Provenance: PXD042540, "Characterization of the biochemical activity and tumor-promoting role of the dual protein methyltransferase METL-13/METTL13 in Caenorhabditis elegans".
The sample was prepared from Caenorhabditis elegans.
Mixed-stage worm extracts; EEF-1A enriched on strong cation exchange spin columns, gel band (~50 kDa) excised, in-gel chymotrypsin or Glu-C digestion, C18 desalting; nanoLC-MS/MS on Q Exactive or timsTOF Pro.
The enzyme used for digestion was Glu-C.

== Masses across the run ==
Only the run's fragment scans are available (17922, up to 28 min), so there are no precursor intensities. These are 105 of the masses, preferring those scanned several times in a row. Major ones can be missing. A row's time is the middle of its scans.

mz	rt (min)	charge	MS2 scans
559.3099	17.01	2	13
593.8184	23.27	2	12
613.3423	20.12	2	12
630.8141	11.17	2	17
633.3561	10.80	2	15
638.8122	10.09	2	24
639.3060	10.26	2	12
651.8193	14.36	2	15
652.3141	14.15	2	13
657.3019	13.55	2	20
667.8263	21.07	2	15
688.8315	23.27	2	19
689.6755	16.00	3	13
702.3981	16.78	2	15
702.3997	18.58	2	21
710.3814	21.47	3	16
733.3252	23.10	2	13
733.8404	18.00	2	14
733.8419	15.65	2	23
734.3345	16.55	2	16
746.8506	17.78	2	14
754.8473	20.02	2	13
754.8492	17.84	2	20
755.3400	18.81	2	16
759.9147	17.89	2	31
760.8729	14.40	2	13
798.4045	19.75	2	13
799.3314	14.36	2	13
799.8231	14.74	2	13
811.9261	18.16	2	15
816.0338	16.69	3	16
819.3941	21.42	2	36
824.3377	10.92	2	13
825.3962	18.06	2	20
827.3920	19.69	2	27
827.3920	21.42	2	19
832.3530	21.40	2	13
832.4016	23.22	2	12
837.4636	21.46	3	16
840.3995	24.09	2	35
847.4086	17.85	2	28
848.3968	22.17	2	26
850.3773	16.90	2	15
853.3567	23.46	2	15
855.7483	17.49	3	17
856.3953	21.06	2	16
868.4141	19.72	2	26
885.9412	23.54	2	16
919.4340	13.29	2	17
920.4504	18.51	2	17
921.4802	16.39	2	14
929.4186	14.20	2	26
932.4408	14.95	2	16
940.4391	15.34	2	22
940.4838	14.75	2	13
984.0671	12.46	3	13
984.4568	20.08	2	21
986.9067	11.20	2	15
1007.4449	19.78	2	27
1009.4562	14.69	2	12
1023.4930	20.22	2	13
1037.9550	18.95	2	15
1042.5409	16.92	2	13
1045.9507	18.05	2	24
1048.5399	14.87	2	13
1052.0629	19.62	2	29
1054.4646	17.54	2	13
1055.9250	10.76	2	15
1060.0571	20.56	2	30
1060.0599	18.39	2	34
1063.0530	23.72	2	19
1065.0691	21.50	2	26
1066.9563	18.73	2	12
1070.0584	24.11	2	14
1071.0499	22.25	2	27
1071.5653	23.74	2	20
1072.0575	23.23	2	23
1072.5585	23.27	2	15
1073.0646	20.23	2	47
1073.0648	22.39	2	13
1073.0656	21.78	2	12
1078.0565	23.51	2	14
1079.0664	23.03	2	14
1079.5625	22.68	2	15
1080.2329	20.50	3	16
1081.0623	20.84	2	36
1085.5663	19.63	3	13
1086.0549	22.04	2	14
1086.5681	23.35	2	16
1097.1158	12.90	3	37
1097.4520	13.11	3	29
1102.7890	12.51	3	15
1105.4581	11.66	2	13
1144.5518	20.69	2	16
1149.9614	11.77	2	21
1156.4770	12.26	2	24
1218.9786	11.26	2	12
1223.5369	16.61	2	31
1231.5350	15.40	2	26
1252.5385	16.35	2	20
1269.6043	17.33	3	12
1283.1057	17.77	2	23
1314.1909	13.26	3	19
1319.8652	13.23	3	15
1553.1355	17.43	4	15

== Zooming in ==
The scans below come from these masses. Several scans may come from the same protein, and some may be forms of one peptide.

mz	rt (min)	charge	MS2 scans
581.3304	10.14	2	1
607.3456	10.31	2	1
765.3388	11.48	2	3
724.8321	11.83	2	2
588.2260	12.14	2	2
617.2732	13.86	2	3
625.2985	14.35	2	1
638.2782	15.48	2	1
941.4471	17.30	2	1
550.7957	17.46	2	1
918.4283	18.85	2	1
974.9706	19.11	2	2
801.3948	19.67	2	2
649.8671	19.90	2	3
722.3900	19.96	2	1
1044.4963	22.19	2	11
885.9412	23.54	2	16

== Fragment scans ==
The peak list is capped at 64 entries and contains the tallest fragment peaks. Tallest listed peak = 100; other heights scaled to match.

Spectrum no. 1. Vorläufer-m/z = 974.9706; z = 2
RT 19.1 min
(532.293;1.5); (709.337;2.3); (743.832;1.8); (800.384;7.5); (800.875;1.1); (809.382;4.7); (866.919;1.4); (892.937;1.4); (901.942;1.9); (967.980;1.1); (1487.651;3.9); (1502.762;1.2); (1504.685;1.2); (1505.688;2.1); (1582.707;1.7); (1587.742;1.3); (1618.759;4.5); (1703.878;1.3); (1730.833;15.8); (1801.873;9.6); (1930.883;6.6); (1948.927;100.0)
Putative peptide: LSM[+15.9949]DNNRNLDLDSIIAE
How sure: very likely
Lower-ranked matches: none in contention
Protein: Keratin, type II cytoskeletal 5 (KRT5, P13647, Homo sapiens) (or a close relative), a common contaminant
Explained peaks:
ion	m/z
y5	532.29
b13-H2O^2	743.83
b14-H2O^2	800.38
b14-NH3^2	800.88
b14^2	809.38
b16-NH3^2	892.94
b13-NH3	1487.65
b13	1504.69
b13 13C	1505.69
b15	1730.83
b16	1801.87
prec	1948.93

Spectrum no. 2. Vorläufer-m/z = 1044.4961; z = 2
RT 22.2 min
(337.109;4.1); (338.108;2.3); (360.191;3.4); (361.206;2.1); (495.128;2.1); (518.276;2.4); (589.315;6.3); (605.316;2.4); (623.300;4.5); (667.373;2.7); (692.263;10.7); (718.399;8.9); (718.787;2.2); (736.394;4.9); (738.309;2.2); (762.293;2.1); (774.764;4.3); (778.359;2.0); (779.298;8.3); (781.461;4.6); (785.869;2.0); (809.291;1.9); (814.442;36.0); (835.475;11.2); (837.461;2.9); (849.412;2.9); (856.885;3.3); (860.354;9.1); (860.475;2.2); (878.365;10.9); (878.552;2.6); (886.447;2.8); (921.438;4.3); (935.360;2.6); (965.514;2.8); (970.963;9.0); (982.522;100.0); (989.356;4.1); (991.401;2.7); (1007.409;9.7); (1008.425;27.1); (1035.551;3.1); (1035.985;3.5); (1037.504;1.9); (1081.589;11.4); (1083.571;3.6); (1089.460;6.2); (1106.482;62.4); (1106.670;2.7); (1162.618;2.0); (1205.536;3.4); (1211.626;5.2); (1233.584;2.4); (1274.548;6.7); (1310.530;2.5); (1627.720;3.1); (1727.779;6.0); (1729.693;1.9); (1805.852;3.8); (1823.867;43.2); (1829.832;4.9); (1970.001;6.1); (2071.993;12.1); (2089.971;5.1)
Putative peptide: unidentified

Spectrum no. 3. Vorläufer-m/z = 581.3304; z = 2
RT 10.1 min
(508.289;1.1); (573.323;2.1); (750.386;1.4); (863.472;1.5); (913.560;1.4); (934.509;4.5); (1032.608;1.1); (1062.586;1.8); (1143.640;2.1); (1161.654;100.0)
Putative peptide: VKALNKKMTE
How sure: very likely
Lower-ranked matches: none in contention
Protein: Ribosome-binding protein 1 (tcc-1, Q9GRZ9)
Explained peaks:
ion	m/z
y6	750.39
y7	863.47
y8	934.51

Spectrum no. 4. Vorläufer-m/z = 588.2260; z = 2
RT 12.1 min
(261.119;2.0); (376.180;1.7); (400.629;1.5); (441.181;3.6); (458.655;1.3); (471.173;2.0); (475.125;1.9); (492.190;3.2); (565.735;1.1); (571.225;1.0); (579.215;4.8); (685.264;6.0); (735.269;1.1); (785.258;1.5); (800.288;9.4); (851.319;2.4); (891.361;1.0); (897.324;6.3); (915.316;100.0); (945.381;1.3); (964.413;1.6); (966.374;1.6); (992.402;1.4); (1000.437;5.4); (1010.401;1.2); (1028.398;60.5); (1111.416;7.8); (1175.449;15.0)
Putative peptide: M[+15.9949]HGVDEDDLE
How sure: near certain
Lower-ranked matches: none in contention
Protein: DUF1308 domain-containing protein (CELE_F33G12.3, Q19987)
Explained peaks:
ion	m/z
b6	685.26
y6	735.27
b7	800.29
b8-CH4SO	851.32
y8	891.36
b8	915.32
b9-H2O	1010.40
b9	1028.40
prec	1175.45

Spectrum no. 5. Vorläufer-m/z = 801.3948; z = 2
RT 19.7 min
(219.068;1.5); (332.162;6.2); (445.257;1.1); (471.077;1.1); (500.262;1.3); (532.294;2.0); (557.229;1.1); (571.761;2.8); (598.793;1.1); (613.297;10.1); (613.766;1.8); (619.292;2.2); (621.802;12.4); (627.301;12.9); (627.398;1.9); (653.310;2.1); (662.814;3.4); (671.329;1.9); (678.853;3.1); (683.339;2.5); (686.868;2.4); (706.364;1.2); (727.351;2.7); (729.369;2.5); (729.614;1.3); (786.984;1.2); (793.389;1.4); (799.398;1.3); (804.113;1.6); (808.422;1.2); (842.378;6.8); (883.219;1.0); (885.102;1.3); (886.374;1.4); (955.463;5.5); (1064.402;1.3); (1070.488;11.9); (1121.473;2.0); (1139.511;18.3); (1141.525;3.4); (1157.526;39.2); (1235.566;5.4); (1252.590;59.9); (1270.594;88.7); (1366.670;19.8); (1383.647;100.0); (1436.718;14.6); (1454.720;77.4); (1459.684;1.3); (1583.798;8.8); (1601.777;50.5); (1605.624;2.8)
Against scan 1, the neutral mass is about 347.15 Da lighter. The peaks in common include that scan's y5. Shifted by that mass: that scan's b13 to 1157.53 (b10 here), b16 to 1454.72 (b13 here).
Putative peptide: DNNRNLDLDSIIAE
How sure: near certain
Lower-ranked matches: none in contention
Protein: Keratin, type II cytoskeletal 5 (KRT5, P13647, Homo sapiens) (or a close relative), a common contaminant
Explained peaks:
ion	m/z
y4	445.26
y5	532.29
b11-NH3^2	627.30
b12-H2O^2	683.34
y12^2	686.87
b6	727.35
b7	842.38
b8	955.46
b9	1070.49
b10-H2O	1139.51
b10	1157.53
b11-H2O	1252.59
b11	1270.59
b12-NH3	1366.67
b13-H2O	1436.72
b13	1454.72
prec	1601.78

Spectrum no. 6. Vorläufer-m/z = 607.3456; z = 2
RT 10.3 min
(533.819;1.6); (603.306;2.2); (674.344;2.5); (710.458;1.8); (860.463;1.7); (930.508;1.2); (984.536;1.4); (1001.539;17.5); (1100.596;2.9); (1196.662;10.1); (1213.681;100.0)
Putative peptide: LVAAGKAVKNNE
How sure: near certain
Lower-ranked matches: none in contention
Protein: Ribosome-binding protein 1 (tcc-1, Q9GRZ9)
Explained peaks:
ion	m/z
b11^2	533.82
y5	603.31
y6	674.34
b8	710.46
y9	930.51
y10	1001.54
y11	1100.60
prec	1213.68

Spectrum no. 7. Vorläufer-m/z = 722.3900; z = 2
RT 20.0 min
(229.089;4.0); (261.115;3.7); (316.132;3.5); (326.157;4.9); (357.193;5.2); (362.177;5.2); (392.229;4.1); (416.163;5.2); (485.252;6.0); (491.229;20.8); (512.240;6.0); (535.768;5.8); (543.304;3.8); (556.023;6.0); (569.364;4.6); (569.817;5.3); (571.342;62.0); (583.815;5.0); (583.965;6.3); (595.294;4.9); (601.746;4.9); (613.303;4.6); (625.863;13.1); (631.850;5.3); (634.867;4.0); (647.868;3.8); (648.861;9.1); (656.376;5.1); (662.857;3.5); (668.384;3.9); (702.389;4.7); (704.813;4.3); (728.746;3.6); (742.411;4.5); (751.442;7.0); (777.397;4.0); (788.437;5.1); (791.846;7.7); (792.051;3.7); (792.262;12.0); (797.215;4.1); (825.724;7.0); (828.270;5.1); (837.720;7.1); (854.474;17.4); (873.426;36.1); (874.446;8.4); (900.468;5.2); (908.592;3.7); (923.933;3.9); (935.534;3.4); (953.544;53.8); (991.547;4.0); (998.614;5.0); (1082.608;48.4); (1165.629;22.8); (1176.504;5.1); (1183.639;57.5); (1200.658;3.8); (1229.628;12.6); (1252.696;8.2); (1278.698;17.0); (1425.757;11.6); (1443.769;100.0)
Putative peptide: ITKDLPWVETLE
How sure: near certain
Lower-ranked matches: none in contention
Protein: Probable rRNA-processing protein EBP2 homolog (C18A3.3, Q09958)
Explained peaks:
ion	m/z
y4	491.23
b5	571.34
b10-NH3^2	583.82
b11^2	648.86
b7	854.47
y7	873.43
b8-H2O	935.53
b8	953.54
b9	1082.61
b10-H2O	1165.63
b10	1183.64
y10	1229.63
b11-H2O	1278.70
prec	1443.77

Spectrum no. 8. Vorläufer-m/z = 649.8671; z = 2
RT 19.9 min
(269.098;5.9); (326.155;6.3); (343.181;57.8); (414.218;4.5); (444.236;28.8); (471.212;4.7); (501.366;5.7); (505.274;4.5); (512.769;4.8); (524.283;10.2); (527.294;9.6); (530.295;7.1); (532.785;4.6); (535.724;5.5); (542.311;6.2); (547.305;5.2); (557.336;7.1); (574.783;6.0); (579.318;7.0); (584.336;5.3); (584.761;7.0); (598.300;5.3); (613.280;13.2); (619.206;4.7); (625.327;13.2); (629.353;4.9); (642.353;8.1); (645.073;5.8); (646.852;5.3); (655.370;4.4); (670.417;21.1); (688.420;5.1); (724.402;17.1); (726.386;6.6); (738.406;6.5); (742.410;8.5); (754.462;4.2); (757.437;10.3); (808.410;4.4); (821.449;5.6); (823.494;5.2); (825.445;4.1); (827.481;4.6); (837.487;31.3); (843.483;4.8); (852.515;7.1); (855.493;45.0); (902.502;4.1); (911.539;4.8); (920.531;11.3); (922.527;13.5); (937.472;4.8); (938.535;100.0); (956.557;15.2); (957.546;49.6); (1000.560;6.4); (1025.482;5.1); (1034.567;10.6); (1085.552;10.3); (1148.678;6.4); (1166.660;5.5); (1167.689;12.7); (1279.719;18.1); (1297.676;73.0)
Putative peptide: VTVNQSLLTPLN
How sure: near certain
Lower-ranked matches: none in contention
Protein: Keratin, type II cytoskeletal 5 (KRT5, P13647, Homo sapiens) (or a close relative), a common contaminant
Explained peaks:
ion	m/z
b5-H2O	524.28
y5	557.34
y6	670.42
b7-H2O	724.40
b7	742.41
y7	757.44
b8-H2O	837.49
b8	855.49
b9-H2O	938.54
b9	956.56
b11-H2O	1148.68
b11	1166.66

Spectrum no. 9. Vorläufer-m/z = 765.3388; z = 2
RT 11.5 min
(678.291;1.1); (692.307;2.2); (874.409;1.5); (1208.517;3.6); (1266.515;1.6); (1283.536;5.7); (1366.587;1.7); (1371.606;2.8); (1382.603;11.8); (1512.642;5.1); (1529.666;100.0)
Putative peptide: TGYGGGYNDRQNVE
How sure: very likely
Lower-ranked matches: none in contention
Protein: Zinc finger Ran-binding domain-containing protein 2 (CELE_Y25C1A.8, H2KYA0)
Explained peaks:
ion	m/z
y7	874.41
y11	1208.52
b12-NH3	1266.52
b12	1283.54
y12	1371.61
b13	1382.60
prec	1529.67

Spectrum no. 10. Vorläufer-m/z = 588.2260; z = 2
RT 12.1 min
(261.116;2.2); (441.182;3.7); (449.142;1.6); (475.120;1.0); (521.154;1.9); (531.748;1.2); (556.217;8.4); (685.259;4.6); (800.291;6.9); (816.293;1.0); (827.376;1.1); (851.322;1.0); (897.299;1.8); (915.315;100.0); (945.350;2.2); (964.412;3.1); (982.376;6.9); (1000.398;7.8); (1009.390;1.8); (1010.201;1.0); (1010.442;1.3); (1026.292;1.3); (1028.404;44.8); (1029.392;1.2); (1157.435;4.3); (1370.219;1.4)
The same precursor as scan 4 and at about the same time. Shared peaks include scan 4's b6, b7, b8 and b9.
Putative peptide: M[+15.9949]HGVDEDDLE
How sure: very likely
Lower-ranked matches: none in contention
Protein: DUF1308 domain-containing protein (CELE_F33G12.3, Q19987)
Explained peaks:
ion	m/z
b5	556.22
b6	685.26
b7	800.29
b8-CH4SO	851.32
b8-H2O	897.30
b8	915.32
a9	1000.40
b9	1028.40

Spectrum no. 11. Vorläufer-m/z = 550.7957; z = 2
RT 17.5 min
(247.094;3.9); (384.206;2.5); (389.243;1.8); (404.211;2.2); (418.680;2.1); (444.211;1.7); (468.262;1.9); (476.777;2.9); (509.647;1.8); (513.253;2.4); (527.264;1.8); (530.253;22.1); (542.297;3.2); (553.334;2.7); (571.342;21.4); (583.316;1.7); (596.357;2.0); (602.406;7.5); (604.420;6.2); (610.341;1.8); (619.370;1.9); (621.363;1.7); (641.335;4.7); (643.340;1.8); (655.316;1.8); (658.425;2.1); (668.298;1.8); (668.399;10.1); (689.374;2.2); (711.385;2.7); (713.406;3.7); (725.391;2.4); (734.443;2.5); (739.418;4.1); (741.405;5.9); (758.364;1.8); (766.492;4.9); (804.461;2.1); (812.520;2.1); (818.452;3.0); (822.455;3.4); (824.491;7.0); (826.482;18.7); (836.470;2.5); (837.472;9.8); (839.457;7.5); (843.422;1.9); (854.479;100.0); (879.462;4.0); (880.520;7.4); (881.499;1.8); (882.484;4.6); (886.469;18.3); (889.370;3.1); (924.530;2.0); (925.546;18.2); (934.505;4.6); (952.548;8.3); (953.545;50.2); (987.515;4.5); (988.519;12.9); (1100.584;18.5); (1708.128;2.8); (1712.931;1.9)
Relative to scan 7, the neutral mass is about 343.19 Da lighter. The peaks in common include that scan's b5, b7 and b8.
Putative peptide: ITKDLPWVE
How sure: very likely
Lower-ranked matches: none in contention
Protein: Probable rRNA-processing protein EBP2 homolog (C18A3.3, Q09958)
Explained peaks:
ion	m/z
b8-H2O^2	468.26
y4	530.25
prec-NH3^2	542.30
b5-H2O	553.33
b5	571.34
y5	643.34
b6	668.40
y6	758.36
a7	826.48
b7-H2O	836.47
b7	854.48
y7	886.47
a8	925.55
b8	953.55
y8	987.52

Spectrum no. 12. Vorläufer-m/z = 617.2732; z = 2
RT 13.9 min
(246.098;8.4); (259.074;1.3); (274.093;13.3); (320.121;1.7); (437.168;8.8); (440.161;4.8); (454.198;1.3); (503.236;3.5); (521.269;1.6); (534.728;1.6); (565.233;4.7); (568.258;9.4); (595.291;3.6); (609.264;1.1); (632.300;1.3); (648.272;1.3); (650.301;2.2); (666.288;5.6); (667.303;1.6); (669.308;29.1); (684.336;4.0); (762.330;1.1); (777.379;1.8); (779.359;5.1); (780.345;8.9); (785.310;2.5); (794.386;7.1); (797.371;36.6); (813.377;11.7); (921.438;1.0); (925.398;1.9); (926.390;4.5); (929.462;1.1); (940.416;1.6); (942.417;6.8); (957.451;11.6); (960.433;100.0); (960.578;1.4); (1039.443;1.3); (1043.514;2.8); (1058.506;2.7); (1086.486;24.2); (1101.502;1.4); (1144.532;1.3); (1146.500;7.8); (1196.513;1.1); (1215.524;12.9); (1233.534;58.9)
Putative peptide: SWYQTKYEE
How sure: near certain
Lower-ranked matches: none in contention
Protein: Keratin, type II cytoskeletal 5 (KRT5, P13647, Homo sapiens) (or a close relative), a common contaminant
Explained peaks:
ion	m/z
y3	440.16
int(YQTK)	521.27
b4	565.23
y4	568.26
b5-H2O	648.27
b5	666.29
y5	669.31
y6-H2O	779.36
y6-NH3	780.35
b6	794.39
y6	797.37
b7-NH3	940.42
y7-H2O	942.42
b7	957.45
y7	960.43
b8	1086.49
y8	1146.50
prec	1233.53

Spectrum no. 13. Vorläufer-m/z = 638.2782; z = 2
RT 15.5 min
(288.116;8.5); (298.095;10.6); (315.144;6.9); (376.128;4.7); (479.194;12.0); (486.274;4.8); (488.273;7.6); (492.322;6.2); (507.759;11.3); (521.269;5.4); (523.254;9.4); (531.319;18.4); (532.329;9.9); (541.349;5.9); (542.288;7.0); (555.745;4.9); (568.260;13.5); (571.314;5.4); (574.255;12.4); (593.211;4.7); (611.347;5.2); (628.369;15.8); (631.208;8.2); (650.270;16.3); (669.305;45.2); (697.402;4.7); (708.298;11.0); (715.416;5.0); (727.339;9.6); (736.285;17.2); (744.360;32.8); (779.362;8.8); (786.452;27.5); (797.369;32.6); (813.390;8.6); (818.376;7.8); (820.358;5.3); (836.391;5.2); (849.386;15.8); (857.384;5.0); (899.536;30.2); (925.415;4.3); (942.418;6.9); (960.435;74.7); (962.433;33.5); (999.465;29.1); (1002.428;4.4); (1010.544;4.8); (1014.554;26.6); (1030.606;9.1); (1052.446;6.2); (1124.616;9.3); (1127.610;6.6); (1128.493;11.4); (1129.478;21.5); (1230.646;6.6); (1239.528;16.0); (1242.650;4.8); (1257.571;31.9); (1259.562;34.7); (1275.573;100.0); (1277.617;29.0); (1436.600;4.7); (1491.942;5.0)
Compared with scan 12, the neutral mass is about 42.01 Da heavier. The peaks in common include scan 12's y4, y5, y6 and y7. Moved by the same mass: that scan's b5 to 708.30, b6 to 836.39, b7 to 999.47, b8 to 1128.49.
Putative peptide: [+42.0106]-SWYQTKYEE
How sure: likely
Lower-ranked matches: none in contention
Protein: Keratin, type II cytoskeletal 5 (KRT5, P13647, Homo sapiens) (or a close relative), a common contaminant, if the peptide is right
Explained peaks:
ion	m/z
b3	479.19
int(YQTK)	521.27
b8-H2O^2	555.75
y4	568.26
y5	669.31
b5	708.30
y6-H2O	779.36
y6	797.37
b6-H2O	818.38
b6	836.39
y7-H2O	942.42
y7	960.44
b7	999.47
b8	1128.49
y8-NH3	1129.48

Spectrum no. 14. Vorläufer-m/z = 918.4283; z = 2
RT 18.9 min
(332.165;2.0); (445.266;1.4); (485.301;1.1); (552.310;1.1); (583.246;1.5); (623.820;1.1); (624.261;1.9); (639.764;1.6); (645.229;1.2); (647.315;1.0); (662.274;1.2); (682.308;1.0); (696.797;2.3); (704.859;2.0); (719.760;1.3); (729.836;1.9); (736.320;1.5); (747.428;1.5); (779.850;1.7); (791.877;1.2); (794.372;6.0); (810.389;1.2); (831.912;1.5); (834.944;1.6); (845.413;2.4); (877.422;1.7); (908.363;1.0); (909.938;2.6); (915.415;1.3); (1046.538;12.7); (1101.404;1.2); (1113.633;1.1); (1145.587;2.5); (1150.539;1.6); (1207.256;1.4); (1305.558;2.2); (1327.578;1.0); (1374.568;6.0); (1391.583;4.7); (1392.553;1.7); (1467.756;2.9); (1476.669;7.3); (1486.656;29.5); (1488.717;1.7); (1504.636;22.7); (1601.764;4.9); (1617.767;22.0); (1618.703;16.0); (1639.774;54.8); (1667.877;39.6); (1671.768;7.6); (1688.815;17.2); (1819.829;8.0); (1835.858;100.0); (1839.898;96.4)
Relative to scan 1, this peptide measures about 113.08 Da lighter. Shifted by that mass: scan 1's b13 to 1391.58 (b12 here), b15 to 1617.77 (b14 here), b16 to 1688.82 (b15 here).
Putative peptide: SM[+15.9949]DNNRNLDLDSIIAE
How sure: toss-up
Lower-ranked matches: none in contention
Protein: Keratin, type II cytoskeletal 5 (KRT5, P13647, Homo sapiens) (or a close relative), a common contaminant, if the peptide is right
Explained peaks:
ion	m/z
y4	445.27
y6	647.32
b12-CH4SO	1327.58
b12-NH3	1374.57
b12	1391.58
b13-H2O	1486.66
y14	1601.76
b14	1617.77
b15-NH3	1671.77
b15	1688.82

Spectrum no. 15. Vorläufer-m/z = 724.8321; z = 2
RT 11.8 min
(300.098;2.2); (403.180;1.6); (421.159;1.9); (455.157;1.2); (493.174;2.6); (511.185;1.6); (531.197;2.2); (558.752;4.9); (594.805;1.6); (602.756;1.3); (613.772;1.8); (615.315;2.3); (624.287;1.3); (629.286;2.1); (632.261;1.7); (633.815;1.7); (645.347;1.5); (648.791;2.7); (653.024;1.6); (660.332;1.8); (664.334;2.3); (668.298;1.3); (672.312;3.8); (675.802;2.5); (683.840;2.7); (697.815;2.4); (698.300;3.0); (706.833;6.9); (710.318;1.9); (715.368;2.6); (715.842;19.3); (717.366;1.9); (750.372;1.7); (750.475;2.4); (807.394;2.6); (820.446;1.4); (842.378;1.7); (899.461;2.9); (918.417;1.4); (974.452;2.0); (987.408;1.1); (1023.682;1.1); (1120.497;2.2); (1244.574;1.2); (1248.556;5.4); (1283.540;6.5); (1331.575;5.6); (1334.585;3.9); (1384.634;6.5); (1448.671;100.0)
Putative peptide: LSQM[+15.9949]QSHISDTSV
How sure: likely
Lower-ranked matches: LSQM[+15.9949]QTHVSDTSV, long shot
Different peptides fit this precursor.
Explained peaks, assuming the first:
ion	m/z
y4-H2O	403.18
y12^2	668.30
y10	1120.50
y11	1248.56
prec	1448.67

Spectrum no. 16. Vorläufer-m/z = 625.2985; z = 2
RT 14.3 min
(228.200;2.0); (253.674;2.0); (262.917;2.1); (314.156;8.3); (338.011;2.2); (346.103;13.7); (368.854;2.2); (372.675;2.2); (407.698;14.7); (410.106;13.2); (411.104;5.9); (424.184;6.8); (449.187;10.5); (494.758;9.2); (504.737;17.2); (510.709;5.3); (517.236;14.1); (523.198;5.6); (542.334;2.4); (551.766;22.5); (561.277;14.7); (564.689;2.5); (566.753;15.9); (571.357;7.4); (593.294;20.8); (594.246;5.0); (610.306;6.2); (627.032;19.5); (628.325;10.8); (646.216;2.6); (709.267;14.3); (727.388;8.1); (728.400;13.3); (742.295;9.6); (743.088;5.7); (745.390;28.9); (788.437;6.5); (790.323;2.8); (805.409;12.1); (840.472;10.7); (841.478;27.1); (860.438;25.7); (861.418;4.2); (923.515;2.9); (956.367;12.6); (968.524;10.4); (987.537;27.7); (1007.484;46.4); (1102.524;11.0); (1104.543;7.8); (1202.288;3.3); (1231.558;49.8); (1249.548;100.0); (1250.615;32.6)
Putative peptide: LEAKVDALM[+15.9949]DE
How sure: near certain
Lower-ranked matches: none in contention
Protein: Keratin, type II cytoskeletal 5 (KRT5, P13647, Homo sapiens) (or a close relative), a common contaminant
Explained peaks:
ion	m/z
y4	523.20
b10^2	551.77
prec-CH4SO^2	593.29
y5	594.25
y6	709.27
b7	727.39
y7-H2O	790.32
b8	840.47
b9	987.54
y9	1007.48
b10	1102.52

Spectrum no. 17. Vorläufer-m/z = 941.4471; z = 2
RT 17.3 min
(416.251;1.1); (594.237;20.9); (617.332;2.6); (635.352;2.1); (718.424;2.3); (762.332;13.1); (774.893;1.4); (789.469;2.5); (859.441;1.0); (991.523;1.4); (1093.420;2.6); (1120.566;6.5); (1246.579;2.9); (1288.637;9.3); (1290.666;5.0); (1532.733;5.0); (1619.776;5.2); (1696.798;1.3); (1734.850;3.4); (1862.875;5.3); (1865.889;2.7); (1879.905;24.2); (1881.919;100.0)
Putative peptide: YVVRSLASDEPAPFSDE
How sure: very likely
Lower-ranked matches: none in contention
Protein: Putative choline-phosphate cytidylyltransferase (pcyt-1, P49583)
Explained peaks:
ion	m/z
y5	594.24
b6	718.42
y7	762.33
b7	789.47
b9	991.52
y10	1093.42
b10	1120.57
b12	1288.64
b15	1619.78
b16	1734.85

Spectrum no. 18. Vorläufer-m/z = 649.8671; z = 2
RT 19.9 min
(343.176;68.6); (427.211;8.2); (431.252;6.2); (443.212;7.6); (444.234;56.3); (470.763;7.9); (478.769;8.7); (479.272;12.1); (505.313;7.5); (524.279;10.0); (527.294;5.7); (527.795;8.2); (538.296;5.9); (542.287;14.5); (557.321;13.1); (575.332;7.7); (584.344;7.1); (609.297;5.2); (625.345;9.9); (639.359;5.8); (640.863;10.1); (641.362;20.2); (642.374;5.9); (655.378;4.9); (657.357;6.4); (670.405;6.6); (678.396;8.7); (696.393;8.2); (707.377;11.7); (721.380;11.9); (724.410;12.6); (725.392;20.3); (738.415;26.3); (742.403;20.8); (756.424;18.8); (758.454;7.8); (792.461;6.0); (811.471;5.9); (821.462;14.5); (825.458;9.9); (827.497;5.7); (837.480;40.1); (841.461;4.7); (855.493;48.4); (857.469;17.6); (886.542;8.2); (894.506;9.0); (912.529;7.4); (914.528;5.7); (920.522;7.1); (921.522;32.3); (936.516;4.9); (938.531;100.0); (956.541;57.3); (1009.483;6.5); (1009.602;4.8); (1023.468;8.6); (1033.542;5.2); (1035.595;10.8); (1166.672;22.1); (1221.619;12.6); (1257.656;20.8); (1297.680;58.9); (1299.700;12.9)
The same precursor as scan 8 and at about the same time. Shared peaks include that scan's b7, b8, b9, b11 and y6.
Putative peptide: VTVNQSLLTPLN
How sure: near certain
Lower-ranked matches: none in contention
Protein: Keratin, type II cytoskeletal 5 (KRT5, P13647, Homo sapiens) (or a close relative), a common contaminant
Explained peaks:
ion	m/z
y4-NH3	427.21
y4	444.23
b5-H2O	524.28
b5	542.29
y5	557.32
prec-H2O^2	640.86
prec-NH3^2	641.36
y6	670.41
b7-H2O	724.41
b7-NH3	725.39
b7	742.40
a8	827.50
b8-H2O	837.48
b8	855.49
b9-H2O	938.53
b9	956.54
b10-H2O	1035.60
b11	1166.67

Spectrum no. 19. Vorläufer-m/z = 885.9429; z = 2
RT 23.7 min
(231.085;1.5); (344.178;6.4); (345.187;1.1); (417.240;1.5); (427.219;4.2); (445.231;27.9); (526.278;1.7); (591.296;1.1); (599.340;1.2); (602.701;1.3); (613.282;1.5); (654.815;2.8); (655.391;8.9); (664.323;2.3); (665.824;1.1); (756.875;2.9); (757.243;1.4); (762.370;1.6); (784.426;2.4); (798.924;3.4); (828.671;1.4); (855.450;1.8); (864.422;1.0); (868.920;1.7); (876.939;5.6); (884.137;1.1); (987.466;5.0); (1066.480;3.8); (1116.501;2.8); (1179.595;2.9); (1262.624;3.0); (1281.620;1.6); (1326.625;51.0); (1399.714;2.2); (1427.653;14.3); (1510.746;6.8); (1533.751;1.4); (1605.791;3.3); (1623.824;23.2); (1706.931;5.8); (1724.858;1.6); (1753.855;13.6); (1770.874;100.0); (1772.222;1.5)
Putative peptide: unassigned

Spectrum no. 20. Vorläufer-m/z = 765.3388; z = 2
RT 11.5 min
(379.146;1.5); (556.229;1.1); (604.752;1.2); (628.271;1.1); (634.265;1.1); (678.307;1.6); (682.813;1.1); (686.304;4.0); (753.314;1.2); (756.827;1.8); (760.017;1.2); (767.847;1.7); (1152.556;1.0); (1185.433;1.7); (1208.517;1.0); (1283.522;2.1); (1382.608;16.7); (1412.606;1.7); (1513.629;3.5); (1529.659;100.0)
The same precursor as scan 9 and at about the same time. Recurring here: scan 9's b12, b13 and y11.
Putative peptide: TGYGGGYNDRQNVE
How sure: very likely
Lower-ranked matches: none in contention
Protein: Zinc finger Ran-binding domain-containing protein 2 (CELE_Y25C1A.8, H2KYA0)
Explained peaks:
ion	m/z
b13-H2O^2	682.81
y12^2	686.30
prec-NH3^2	756.83
y11	1208.52
b12	1283.52
b13	1382.61
prec	1529.66

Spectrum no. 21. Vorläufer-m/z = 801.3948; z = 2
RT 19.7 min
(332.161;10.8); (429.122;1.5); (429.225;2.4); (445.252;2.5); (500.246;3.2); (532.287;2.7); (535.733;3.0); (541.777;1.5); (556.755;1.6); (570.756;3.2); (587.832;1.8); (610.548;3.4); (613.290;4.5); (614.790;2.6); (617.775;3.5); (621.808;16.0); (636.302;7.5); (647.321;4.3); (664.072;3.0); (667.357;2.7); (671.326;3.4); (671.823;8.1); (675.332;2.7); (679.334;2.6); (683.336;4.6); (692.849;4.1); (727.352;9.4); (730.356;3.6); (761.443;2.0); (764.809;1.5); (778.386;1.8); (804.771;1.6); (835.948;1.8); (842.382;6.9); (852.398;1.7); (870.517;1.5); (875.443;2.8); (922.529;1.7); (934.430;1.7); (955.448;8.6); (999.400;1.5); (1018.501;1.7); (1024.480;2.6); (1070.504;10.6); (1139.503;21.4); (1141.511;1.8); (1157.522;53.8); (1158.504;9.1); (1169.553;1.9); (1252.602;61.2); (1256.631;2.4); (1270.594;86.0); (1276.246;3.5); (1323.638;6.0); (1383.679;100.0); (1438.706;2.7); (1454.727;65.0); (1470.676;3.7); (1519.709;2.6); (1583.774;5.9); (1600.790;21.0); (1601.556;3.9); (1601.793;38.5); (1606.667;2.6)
Same precursor as scan 5 and at about the same time. Recurring here: that scan's b6, b7, b8, b9, b10, b11 and b13.
Putative peptide: DNNRNLDLDSIIAE
How sure: near certain
Lower-ranked matches: none in contention
Protein: Keratin, type II cytoskeletal 5 (KRT5, P13647, Homo sapiens) (or a close relative), a common contaminant
Explained peaks:
ion	m/z
b10-NH3^2	570.76
y6	647.32
b12-H2O^2	683.34
b6	727.35
b7	842.38
y8	875.44
b8	955.45
b9	1070.50
b10-H2O	1139.50
b10	1157.52
b11-H2O	1252.60
b11	1270.59
b12	1383.68
b13	1454.73

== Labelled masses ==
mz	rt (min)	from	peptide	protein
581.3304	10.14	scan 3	VKALNKKMTE	tcc-1
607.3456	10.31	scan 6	LVAAGKAVKNNE	tcc-1
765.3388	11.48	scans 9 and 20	TGYGGGYNDRQNVE	Zinc finger Ran-binding domain-containing protein 2 (H2KYA0)
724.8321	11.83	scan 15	LSQM[+15.9949]QSHISDTSV (uncertain)	-
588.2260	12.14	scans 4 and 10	M[+15.9949]HGVDEDDLE	DUF1308 domain-containing protein (Q19987)
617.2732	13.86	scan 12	SWYQTKYEE	KRT5 of Homo sapiens (or a close relative), a contaminant
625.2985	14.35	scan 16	LEAKVDALM[+15.9949]DE	KRT5 of Homo sapiens (or a close relative), a contaminant
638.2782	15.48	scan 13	[+42.0106]-SWYQTKYEE (uncertain)	KRT5 of Homo sapiens (or a close relative), a contaminant, if the peptide is right
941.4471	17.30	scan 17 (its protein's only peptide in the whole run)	YVVRSLASDEPAPFSDE	pcyt-1 (rests on one peptide)
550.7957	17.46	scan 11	ITKDLPWVE	C18A3.3
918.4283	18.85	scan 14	SM[+15.9949]DNNRNLDLDSIIAE (uncertain)	KRT5 of Homo sapiens (or a close relative), a contaminant, if the peptide is right
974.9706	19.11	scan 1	LSM[+15.9949]DNNRNLDLDSIIAE	KRT5 of Homo sapiens (or a close relative), a contaminant
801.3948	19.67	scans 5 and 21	DNNRNLDLDSIIAE	KRT5 of Homo sapiens (or a close relative), a contaminant
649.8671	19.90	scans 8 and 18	VTVNQSLLTPLN	KRT5 of Homo sapiens (or a close relative), a contaminant
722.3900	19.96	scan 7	ITKDLPWVETLE	C18A3.3
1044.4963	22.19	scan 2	unknown	-
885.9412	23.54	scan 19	unknown	-

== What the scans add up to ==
- Scans 1, 5, 8, 12, 16, 18 and 21: 5 peptides of Keratin, type II cytoskeletal 5 (KRT5, P13647, Homo sapiens), a common contaminant. These scans cover residues 143-154, 289-299, 325-341 and 359-367 of its 590 residues. Scans 13 and 14 may belong here too.
- Scans 3 and 6: 2 peptides of Ribosome-binding protein 1 (tcc-1, Q9GRZ9). These scans cover residues 194-203 and 264-275 of its 676 residues.
- Scans 7 and 11: 2 peptides of Probable rRNA-processing protein EBP2 homolog (C18A3.3, Q09958). These scans cover residues 99-110 of its 340 residues.